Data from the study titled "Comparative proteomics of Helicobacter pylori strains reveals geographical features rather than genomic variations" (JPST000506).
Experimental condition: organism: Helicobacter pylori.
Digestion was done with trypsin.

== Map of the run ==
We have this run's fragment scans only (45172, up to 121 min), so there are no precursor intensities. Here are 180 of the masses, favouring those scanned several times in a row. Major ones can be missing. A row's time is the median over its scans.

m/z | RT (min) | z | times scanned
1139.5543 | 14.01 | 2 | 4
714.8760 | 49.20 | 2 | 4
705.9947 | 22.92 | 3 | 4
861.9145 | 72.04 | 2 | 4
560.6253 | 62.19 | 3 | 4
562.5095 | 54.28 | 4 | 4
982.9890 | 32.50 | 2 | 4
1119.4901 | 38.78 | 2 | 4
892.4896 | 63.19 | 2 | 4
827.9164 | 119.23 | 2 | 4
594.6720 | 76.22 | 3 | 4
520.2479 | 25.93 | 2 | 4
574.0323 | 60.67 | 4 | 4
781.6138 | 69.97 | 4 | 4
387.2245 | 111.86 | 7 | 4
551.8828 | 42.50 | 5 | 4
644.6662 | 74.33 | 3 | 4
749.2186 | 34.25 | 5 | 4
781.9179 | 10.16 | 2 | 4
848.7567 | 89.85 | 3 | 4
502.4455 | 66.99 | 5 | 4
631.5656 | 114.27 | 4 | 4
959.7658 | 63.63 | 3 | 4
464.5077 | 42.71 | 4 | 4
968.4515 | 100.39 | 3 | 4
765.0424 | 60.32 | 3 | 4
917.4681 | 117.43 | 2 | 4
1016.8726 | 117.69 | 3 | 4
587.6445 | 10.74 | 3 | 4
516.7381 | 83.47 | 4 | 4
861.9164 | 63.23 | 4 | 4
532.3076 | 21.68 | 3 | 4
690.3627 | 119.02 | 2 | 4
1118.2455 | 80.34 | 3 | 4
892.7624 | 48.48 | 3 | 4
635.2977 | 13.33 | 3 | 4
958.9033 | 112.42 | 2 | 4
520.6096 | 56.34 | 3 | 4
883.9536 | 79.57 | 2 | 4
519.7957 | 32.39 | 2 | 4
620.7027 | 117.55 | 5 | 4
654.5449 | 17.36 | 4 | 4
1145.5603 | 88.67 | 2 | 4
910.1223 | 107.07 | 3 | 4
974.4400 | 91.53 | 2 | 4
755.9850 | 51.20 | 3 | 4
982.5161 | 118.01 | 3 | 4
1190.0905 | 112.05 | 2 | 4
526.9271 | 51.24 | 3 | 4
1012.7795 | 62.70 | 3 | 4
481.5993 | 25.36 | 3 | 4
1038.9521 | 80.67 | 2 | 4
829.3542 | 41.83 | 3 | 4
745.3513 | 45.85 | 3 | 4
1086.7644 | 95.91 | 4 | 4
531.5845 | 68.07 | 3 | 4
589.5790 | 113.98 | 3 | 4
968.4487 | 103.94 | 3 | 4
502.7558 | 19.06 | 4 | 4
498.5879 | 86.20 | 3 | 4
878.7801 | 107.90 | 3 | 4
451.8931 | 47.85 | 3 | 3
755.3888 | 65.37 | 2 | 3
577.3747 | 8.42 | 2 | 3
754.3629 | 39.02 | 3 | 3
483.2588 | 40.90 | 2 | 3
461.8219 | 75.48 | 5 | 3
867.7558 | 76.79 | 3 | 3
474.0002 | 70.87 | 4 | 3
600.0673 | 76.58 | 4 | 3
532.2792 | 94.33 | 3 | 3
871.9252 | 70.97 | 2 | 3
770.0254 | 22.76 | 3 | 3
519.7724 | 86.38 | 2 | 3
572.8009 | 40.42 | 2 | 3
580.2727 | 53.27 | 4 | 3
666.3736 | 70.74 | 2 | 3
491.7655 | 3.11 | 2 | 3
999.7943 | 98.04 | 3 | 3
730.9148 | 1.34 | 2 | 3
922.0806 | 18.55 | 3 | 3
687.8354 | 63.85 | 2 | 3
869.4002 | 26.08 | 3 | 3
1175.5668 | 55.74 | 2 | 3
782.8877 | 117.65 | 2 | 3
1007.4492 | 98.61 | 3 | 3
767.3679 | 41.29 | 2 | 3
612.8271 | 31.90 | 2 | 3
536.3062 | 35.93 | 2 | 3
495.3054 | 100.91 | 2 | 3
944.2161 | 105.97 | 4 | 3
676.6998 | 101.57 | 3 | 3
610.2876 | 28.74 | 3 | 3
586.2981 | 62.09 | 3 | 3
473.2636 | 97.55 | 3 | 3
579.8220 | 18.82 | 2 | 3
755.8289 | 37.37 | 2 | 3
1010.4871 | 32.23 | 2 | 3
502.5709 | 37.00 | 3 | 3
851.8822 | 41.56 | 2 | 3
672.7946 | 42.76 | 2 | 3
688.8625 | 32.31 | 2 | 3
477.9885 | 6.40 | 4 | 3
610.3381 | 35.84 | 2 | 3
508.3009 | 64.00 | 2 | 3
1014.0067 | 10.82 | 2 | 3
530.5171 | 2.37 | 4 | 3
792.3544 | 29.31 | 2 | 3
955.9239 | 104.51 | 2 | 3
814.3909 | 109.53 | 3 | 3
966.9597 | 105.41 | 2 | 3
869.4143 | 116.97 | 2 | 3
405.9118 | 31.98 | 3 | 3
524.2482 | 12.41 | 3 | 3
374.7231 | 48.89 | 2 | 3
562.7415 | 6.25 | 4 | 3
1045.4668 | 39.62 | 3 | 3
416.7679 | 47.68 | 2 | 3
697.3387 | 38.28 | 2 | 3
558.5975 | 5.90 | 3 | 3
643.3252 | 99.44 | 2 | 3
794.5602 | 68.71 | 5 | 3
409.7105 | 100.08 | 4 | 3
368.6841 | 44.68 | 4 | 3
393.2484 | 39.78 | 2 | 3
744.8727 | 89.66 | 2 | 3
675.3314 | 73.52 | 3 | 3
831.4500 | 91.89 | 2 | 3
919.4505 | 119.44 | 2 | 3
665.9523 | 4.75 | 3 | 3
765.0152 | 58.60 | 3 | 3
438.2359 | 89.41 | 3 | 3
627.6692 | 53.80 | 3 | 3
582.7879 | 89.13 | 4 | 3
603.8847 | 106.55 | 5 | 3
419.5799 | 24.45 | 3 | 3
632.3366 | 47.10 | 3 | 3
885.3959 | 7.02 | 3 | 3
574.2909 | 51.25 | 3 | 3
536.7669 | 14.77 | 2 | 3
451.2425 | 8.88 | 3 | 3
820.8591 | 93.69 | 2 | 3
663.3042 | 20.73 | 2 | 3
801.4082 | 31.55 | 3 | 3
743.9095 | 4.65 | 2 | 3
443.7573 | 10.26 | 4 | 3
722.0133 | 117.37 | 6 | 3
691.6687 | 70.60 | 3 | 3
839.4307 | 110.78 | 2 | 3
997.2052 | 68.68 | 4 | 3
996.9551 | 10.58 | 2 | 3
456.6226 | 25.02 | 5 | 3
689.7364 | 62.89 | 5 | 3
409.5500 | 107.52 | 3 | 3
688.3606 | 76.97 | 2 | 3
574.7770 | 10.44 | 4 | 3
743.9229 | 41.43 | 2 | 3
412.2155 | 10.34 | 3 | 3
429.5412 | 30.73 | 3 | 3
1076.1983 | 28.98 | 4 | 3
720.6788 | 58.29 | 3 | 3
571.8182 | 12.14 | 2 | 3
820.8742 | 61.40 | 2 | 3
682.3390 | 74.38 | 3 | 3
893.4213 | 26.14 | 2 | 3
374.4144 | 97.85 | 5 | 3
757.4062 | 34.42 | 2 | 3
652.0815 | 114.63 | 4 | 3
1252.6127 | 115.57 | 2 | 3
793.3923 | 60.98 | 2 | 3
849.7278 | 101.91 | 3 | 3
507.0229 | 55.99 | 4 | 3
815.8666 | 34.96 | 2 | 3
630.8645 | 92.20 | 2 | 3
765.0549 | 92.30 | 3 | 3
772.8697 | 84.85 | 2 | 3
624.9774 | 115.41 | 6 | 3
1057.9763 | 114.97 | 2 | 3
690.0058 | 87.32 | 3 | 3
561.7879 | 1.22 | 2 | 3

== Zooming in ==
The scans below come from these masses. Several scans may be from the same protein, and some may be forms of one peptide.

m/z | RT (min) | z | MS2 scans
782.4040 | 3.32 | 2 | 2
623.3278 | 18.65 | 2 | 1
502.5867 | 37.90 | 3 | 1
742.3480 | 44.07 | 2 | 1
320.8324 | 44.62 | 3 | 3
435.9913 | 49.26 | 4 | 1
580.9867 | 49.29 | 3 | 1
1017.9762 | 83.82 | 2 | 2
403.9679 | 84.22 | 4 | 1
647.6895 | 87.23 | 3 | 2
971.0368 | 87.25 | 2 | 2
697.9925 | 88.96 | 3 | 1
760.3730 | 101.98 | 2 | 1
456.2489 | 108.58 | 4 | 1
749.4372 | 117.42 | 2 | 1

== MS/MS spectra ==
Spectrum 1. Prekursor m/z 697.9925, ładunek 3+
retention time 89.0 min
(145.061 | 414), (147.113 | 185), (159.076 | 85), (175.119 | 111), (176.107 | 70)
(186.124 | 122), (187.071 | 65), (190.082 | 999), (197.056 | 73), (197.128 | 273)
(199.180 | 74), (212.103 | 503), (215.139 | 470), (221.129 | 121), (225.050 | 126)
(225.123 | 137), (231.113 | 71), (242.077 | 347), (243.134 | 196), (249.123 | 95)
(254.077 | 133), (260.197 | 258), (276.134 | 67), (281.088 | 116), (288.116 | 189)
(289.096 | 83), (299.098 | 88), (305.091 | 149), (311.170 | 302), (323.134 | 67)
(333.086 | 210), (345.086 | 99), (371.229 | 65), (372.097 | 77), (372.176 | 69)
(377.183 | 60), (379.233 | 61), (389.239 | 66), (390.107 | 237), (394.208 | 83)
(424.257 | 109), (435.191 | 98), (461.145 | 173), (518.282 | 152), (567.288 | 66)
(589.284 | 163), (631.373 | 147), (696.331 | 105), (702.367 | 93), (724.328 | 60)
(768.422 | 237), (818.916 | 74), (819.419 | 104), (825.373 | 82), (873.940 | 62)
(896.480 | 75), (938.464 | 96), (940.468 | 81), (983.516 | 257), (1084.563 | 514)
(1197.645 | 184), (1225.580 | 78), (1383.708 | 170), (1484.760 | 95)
Putative peptide: (cam)-DC(cam)GAFTGEITSQHLEELK (leaning, 80%); alternatively D(cam)C(cam)GAFTGEITSQHLEELK (doubtful, 10%)
The site of the modification is ambiguous.
Assignments (first sequence): y9 (1084.563) | a1 (145.061) | y2 (260.197) | y8 (983.516) | y6 (768.422) | b3 (390.107) | b2 (333.086) | y1 (147.113) | y10 (1197.645) | b4 (461.145) | y12 (1383.708) | y4 (518.282) | a2 (305.091) | internal-FTGE (435.191) | y13 (1484.760) | internal-C(cam)GA (289.096) | b3-H2O (372.097) | y7 (896.480) | internal-LEE (372.176) | internal-GAF (276.134) | y3 (389.239) | y3-H2O (371.229) | internal-GAFT (377.183)

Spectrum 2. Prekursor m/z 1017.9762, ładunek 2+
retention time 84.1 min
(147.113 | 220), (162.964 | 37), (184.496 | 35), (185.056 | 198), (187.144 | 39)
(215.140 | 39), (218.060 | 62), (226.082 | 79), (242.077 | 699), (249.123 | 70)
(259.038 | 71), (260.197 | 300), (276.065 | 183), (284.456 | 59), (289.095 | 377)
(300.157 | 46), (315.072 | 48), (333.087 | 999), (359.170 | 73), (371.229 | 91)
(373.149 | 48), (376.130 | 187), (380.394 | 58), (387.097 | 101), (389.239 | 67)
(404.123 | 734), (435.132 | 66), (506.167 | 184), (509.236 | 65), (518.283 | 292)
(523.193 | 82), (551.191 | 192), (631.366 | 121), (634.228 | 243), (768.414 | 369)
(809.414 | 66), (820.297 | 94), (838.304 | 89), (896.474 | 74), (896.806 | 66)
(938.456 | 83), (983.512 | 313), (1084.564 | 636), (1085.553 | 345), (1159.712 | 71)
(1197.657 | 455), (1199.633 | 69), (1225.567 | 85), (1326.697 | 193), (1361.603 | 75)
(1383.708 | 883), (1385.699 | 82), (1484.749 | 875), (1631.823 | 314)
Putative peptide: DC(cam)GAFTGEITSQHLEELK (confident, 99%)
Assignments: b3 (333.087) | y12 (1383.708) | y13 (1484.749) | b4 (404.123) | y9 (1084.564) | y10 (1197.657) | internal-C(cam)GA (289.095) | y14 (1631.823) | y8 (983.512) | y2 (260.197) | y4 (518.283) | b6-H2O (634.228) | y1 (147.113) | y11 (1326.697) | b5 (551.191) | a4 (376.130) | b2 (276.065) | y5 (631.366) | b8-H2O (820.297) | y3-H2O (371.229) | b8 (838.304) | a5 (523.193) | internal-FT (249.123) | y3 (389.239) | internal-HLEE (509.236) | internal-C(cam)G (218.060) | b3-H2O (315.072) | internal-GEI (300.157) | internal-IT (215.140) | internal-IT-CO (187.144)

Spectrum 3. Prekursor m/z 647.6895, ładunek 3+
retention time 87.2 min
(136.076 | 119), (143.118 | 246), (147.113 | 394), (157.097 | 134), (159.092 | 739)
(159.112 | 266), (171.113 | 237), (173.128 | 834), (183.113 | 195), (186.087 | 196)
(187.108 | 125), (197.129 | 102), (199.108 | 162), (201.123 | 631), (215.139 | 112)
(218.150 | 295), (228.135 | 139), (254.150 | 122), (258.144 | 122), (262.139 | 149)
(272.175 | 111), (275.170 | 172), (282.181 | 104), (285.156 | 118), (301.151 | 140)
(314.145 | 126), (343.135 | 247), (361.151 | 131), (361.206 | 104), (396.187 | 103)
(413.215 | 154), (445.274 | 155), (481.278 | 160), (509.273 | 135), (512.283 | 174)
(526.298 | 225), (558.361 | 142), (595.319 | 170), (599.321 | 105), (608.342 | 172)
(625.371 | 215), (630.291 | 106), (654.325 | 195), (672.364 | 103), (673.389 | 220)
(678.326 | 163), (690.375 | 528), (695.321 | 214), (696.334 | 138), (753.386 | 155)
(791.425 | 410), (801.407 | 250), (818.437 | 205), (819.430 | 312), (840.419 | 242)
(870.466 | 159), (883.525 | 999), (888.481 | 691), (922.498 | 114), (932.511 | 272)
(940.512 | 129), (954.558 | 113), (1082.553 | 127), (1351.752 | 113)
Putative peptide: IGANAVVLSDLPTGSTAVGAK (fairly confident, 90%)
Assignments: y10 (888.481) | y2-NH3 (201.123) | y8 (690.375) | y9 (791.425) | y1 (147.113) | y2 (218.150) | a2 (143.118) | b2 (171.113) | b6 (526.298) | b7 (625.371) | y3 (275.170) | b7-NH3 (608.342) | y10-H2O (870.466) | y5 (445.274) | internal-AVG (228.135) | b6-NH3 (509.273) | b10 (940.512) | internal-GANA (314.145) | y3-NH3 (258.144) | internal-NAV (285.156) | b10-H2O (922.498) | y8-H2O (672.364)

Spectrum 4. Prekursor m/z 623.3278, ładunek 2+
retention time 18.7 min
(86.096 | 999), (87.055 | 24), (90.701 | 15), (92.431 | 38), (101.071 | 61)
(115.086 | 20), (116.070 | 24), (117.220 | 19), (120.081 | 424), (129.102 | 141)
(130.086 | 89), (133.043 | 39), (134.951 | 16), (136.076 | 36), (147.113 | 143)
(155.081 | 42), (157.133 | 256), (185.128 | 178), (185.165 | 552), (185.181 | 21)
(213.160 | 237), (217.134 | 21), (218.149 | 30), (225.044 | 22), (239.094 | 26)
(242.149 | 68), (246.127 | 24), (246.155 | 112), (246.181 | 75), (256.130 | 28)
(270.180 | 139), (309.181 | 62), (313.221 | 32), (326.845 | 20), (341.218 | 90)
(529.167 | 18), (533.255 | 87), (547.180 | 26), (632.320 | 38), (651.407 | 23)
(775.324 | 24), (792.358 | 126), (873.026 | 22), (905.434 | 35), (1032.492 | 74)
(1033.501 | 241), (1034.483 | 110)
Putative peptide: VLGAIC(cam)VGDDVK (confident, 99%)
Assignments: imm L/I (86.096) | a2 (185.165) | internal-AI-CO (157.133) | y10 (1033.501) | b2 (213.160) | internal-AI (185.128) | y1 (147.113) | y1-H2O (129.102) | b3 (270.180) | y7 (792.358) | b4 (341.218) | y1-NH3 (130.086) | y5 (533.255) | y2 (246.181) | internal-LGA (242.149) | imm C(cam) (133.043) | y6 (632.320) | y8 (905.434) | a4 (313.221) | y7-NH3 (775.324)

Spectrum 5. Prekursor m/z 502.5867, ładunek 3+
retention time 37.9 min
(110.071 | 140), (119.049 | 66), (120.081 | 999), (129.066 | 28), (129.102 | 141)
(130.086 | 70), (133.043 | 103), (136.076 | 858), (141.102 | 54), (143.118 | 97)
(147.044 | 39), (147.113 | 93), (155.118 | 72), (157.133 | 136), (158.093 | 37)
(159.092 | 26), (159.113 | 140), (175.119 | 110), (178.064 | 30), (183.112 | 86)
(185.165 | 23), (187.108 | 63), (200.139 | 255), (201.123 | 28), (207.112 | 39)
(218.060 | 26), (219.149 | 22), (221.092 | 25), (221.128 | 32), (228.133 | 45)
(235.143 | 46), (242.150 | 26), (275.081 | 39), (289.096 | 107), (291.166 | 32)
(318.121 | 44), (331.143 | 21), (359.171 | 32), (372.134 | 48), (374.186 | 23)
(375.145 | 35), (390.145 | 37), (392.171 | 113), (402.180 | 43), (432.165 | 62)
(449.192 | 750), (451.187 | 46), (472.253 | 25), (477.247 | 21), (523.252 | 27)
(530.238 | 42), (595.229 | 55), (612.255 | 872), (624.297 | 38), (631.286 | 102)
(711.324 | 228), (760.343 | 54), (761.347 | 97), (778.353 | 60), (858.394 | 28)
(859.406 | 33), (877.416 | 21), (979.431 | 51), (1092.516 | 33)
Putative peptide: NISVISMHTNFDK (confident, 99%)
Assignments: imm F (120.081) | a2 (200.139) | y1-H2O (129.102) | imm H (110.071) | y6 (761.347) | y1 (147.113) | y1-NH3 (130.086) | y8 (979.431) | b2 (228.133) | y5 (624.297) | y9 (1092.516) | y4 (523.252)

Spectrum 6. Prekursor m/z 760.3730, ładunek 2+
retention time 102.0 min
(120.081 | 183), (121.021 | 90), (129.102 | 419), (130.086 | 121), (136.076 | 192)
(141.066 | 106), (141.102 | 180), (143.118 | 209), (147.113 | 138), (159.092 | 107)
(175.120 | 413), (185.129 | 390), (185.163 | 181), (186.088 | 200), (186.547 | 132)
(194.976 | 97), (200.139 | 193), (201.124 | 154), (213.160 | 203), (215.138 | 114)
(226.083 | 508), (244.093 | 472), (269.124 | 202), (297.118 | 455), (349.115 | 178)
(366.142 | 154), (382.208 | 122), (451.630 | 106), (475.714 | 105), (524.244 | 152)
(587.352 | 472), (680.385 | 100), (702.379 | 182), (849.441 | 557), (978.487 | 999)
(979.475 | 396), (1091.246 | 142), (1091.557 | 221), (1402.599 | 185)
Putative peptide: ENANIEFDALVER (confident, 99%)
Assignments: y8 (978.487) | y7 (849.441) | b2-H2O (226.083) | b2 (244.093) | y5 (587.352) | b3-H2O (297.118) | y1 (175.120) | internal-AL (185.129) | y9 (1091.557) | internal-LV (213.160) | internal-NA (186.088) | imm F (120.081) | y6 (702.379) | internal-LV-CO (185.163) | b5-H2O (524.244)

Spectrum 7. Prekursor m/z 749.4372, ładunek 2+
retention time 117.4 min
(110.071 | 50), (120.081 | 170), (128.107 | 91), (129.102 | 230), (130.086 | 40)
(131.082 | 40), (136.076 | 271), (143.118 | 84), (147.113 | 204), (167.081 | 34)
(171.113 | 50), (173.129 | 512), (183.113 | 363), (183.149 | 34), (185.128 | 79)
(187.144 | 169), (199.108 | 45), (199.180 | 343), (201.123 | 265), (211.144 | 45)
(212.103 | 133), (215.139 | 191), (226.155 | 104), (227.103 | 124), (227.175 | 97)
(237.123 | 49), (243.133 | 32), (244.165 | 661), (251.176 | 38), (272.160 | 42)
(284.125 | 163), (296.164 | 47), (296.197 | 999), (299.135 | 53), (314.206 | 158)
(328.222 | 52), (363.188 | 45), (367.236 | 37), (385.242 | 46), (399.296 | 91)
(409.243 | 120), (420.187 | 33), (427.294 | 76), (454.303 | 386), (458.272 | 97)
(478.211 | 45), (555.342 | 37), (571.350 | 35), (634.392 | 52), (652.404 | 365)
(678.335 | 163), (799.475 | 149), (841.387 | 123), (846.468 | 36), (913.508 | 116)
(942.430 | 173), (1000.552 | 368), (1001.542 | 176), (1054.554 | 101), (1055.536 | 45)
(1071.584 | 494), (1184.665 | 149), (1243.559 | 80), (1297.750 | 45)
Putative peptide: VTLIASNFPTPLPK (confident, 99%)
Assignments: b3-H2O (296.197) | y2 (244.165) | a2 (173.129) | y10 (1071.584) | y4 (454.303) | y9 (1000.552) | y6 (652.404) | b2-H2O (183.113) | internal-LI-CO (199.180) | b2 (201.123) | y1-H2O (129.102) | y1 (147.113) | internal-TL (215.139) | imm F (120.081) | internal-TL-CO (187.144) | b3 (314.206) | y11 (1184.665) | y7 (799.475) | internal-PTPL (409.243) | y8 (913.508) | y2-H2O (226.155) | y10-NH3 (1054.554) | internal-LI (227.175) | a4 (399.296) | internal-IA (185.128) | b4 (427.294) | y6-H2O (634.392) | internal-TLI (328.222) | internal-PT-CO (171.113) | internal-LIAS (385.242) | internal-PT (199.108) | internal-PL (211.144) | y12 (1297.750) | internal-IAS (272.160) | y1-NH3 (130.086) | y5 (555.342) | b8 (846.468) | internal-PL-CO (183.149) | internal-ASNF (420.187)

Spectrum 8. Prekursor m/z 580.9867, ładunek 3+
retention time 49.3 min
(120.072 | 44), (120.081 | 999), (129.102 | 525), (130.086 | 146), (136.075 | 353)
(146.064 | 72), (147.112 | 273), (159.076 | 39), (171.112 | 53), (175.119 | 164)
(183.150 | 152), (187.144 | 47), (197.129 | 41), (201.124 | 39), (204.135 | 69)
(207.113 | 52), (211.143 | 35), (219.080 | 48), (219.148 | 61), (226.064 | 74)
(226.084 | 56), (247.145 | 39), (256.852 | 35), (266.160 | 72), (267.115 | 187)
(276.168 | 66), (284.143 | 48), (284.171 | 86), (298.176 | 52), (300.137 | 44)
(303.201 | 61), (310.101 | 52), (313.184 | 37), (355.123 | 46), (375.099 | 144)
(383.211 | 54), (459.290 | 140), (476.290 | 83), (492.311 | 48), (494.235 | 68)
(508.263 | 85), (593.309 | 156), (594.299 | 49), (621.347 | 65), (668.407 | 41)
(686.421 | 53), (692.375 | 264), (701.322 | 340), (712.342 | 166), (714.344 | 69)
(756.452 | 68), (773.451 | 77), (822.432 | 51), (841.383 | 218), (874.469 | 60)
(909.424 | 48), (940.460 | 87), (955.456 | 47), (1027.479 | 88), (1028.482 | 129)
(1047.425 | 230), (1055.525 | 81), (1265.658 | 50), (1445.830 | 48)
Putative peptide: KFVTPLSFEALSHHK (confident, 99%)
Assignments: imm F (120.081) | y1-H2O (129.102) | y1 (147.112) | y6 (692.375) | y1-NH3 (130.086) | y2 (284.171) | y4 (508.263) | b4 (476.290) | y9 (1055.525) | b7 (773.451) | y2-H2O (266.160) | b2 (276.168) | y5 (621.347) | b6 (686.421) | internal-VTP (298.176) | y11 (1265.658) | b6-H2O (668.407)

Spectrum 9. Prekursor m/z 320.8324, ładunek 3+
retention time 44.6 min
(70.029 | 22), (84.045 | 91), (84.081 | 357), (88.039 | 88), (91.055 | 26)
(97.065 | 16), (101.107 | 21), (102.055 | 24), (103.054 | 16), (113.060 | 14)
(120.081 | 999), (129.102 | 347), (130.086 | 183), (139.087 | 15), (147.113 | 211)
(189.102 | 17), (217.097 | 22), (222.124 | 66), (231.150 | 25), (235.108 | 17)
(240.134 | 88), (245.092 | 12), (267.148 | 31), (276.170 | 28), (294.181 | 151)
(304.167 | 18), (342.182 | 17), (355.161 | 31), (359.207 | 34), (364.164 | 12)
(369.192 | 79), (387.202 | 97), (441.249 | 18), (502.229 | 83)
Putative peptide: EKFDFFK (fairly confident, 95%)
Assignments: imm F (120.081) | imm K-NH3 (84.081) | y1-H2O (129.102) | y1 (147.113) | y1-NH3 (130.086) | y2 (294.181) | b3-H2O (387.202) | imm E-H2O (84.045) | b2-H2O (240.134) | imm D (88.039) | b4-H2O (502.229) | y2-H2O (276.170) | a1 (102.055) | imm K (101.107) | y3 (441.249)

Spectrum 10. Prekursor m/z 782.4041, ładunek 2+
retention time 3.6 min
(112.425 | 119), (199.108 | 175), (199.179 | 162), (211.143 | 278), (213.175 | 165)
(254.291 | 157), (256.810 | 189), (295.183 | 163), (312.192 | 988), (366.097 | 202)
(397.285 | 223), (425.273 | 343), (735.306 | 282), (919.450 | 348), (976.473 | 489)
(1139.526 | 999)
Putative peptide: TPLLYGGSVN(deam)TQNAK (tentative, 45%); alternatively TPLLYGGSVNTQN(deam)AK (doubtful, 25%); alternatively TPLLYGGSVNTQ(deam)NAK (doubtful, 10%); alternatively none of these (doubtful, 20%)
The site of the modification is ambiguous.
Assignments (first sequence): y11 (1139.526) | b3 (312.192) | y10 (976.473) | y9 (919.450) | b4 (425.273) | internal-PL (211.143) | b2 (199.108)

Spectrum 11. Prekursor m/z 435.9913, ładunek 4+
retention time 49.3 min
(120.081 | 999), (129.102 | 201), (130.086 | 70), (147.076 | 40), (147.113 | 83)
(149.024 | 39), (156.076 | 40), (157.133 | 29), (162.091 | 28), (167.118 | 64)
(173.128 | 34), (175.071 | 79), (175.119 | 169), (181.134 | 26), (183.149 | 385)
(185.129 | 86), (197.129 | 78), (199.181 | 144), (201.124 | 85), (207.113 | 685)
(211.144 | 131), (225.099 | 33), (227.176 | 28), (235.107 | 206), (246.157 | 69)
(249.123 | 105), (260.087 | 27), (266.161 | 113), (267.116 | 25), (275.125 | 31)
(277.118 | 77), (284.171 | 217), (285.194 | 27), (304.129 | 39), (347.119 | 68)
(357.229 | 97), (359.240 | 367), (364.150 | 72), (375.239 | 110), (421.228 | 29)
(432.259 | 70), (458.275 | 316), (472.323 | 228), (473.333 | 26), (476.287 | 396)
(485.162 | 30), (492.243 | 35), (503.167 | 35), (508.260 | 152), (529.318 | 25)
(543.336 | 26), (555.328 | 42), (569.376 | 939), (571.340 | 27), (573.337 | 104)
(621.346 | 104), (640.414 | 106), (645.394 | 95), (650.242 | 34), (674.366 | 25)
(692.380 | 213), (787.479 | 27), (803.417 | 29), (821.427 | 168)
Same neutral mass as scan 8, in a different charge state and at about the same time. Recurring here: that scan's b4, y1, y2, y4, y5 and y6.
Putative peptide: KFVTPLSFEALSHHK (confident, 99%)
Assignments: imm F (120.081) | b4 (476.287) | b4-H2O (458.275) | y2 (284.171) | y6 (692.380) | y1-H2O (129.102) | y7 (821.427) | y4 (508.260) | y2-H2O (266.161) | b3 (375.239) | y5 (621.346) | b5 (573.337) | b3-H2O (357.229) | y1 (147.113) | internal-SFE (364.150) | y1-NH3 (130.086) | b5-H2O (555.328) | y3 (421.228) | y7-H2O (803.417) | y6-H2O (674.366)

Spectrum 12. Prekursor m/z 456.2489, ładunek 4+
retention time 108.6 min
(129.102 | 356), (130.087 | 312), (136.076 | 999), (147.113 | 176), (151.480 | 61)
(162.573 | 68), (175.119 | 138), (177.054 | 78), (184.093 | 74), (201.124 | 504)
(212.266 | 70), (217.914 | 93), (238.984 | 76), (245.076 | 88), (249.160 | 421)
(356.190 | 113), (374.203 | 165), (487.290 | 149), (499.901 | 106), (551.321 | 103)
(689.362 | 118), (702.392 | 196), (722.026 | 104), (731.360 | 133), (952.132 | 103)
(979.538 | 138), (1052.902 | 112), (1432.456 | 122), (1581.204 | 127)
Putative peptide: KSASLEDIYLTHGFLK (fairly confident, 90%)
Assignments: imm Y (136.076) | y5^3 (201.124) | y1-H2O (129.102) | y1-NH3 (130.087) | y6 (702.392) | y1 (147.113) | b4 (374.203) | b5 (487.290) | b7 (731.360) | b4-H2O (356.190) | internal-ED (245.076)

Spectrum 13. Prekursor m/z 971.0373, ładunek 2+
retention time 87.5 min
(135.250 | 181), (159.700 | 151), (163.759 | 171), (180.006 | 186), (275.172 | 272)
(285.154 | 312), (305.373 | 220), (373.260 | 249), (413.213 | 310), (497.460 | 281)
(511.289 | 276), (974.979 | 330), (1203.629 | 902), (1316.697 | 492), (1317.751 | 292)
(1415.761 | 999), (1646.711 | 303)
Putative peptide: IGANAVVLSDLPTGSTAVGAK (tentative, 60%); alternatively none of these (tentative, 40%)
Assignments: y15 (1415.761) | y13 (1203.629) | y14 (1316.697) | internal-NAV (285.154) | y3 (275.172)

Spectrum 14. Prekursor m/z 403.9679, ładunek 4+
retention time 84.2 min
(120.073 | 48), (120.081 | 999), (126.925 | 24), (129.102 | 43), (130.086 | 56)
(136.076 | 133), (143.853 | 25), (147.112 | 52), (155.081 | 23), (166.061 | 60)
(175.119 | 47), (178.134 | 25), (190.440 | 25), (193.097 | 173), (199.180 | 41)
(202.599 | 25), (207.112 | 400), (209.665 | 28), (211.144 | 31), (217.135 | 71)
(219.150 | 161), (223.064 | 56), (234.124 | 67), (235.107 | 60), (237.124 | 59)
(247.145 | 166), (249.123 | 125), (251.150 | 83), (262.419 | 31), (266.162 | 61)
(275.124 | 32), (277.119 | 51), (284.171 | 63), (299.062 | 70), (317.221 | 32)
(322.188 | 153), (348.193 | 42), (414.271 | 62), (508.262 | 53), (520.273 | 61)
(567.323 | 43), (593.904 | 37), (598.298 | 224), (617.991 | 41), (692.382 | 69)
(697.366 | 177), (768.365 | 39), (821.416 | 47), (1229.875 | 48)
Relative to scan 11, the neutral mass is about 128.09 Da lighter. Shared peaks include scan 11's y1, y2, y4, y6 and y7. Moved by the same mass: that scan's b3 to 247.145 (b2 here), b4 to 348.193 (b3 here).
Putative peptide: FVTPLSFEALSHHK (confident, 99%)
Assignments: imm F (120.081) | b2 (247.145) | a2 (219.150) | y6 (692.382) | y2 (284.171) | y2-H2O (266.162) | y1-NH3 (130.086) | y4 (508.262) | y1 (147.112) | y7 (821.416) | y1-H2O (129.102) | b3 (348.193)

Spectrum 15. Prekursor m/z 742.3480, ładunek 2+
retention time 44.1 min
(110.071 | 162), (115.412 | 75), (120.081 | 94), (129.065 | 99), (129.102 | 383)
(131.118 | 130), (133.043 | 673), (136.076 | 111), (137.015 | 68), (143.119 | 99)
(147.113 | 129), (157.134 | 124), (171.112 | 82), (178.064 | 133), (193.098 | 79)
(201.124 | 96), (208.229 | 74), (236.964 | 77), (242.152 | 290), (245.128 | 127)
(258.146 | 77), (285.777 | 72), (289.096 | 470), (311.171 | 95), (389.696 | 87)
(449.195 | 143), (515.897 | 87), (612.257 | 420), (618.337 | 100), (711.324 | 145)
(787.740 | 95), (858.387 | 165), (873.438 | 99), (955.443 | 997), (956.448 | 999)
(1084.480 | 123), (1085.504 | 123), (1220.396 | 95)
Putative peptide: unidentified

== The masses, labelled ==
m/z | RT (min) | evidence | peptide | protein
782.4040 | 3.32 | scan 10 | TPLLYGGSVN(deam)TQNAK (site uncertain) | tpiA
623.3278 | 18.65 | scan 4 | VLGAIC(cam)VGDDVK | cysE
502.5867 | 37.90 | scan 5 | NISVISMHTNFDK | GTP cyclohydrolase 1 type 2 (A0AAW9KTP5)
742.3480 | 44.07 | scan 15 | unassigned | -
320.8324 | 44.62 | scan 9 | EKFDFFK | tpiA
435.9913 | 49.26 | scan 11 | KFVTPLSFEALSHHK | coaBC
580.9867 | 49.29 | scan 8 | KFVTPLSFEALSHHK | coaBC
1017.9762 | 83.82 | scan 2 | DC(cam)GAFTGEITSQHLEELK | tpiA
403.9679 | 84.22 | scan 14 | FVTPLSFEALSHHK | coaBC
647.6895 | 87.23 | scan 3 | IGANAVVLSDLPTGSTAVGAK | cysE
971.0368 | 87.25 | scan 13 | IGANAVVLSDLPTGSTAVGAK (uncertain) | cysE, if the peptide is right
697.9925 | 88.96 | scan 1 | (cam)-DC(cam)GAFTGEITSQHLEELK (site uncertain) | tpiA
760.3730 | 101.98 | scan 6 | ENANIEFDALVER | GTP cyclohydrolase 1 type 2 (A0AAW9KTP5)
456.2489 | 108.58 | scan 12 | KSASLEDIYLTHGFLK | a variant or close relative of tpiA
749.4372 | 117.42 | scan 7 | VTLIASNFPTPLPK | coaBC

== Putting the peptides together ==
- Scans 1, 2, 9, 10 and 12: 4 peptides of Triosephosphate isomerase (tpiA, A0A7K1NY68) or of its close relatives.
- Scans 3 and 4: 2 peptides of Serine acetyltransferase (cysE, A0A0M0MV42). These scans cover residues 131-163 of its 171 residues. Scan 13 may belong here too.
- Scans 5 and 6: 2 peptides of GTP cyclohydrolase 1 type 2 (RGC63_01800, A0AAW9KTP5). These scans cover residues 91-103 and 130-142 of its 243 residues.
- Scans 7, 8, 11 and 14: 3 peptides of Coenzyme A biosynthesis bifunctional protein CoaBC (coaBC, A0A4Y4XDD9). These scans cover residues 56-70 and 247-260 of its 425 residues.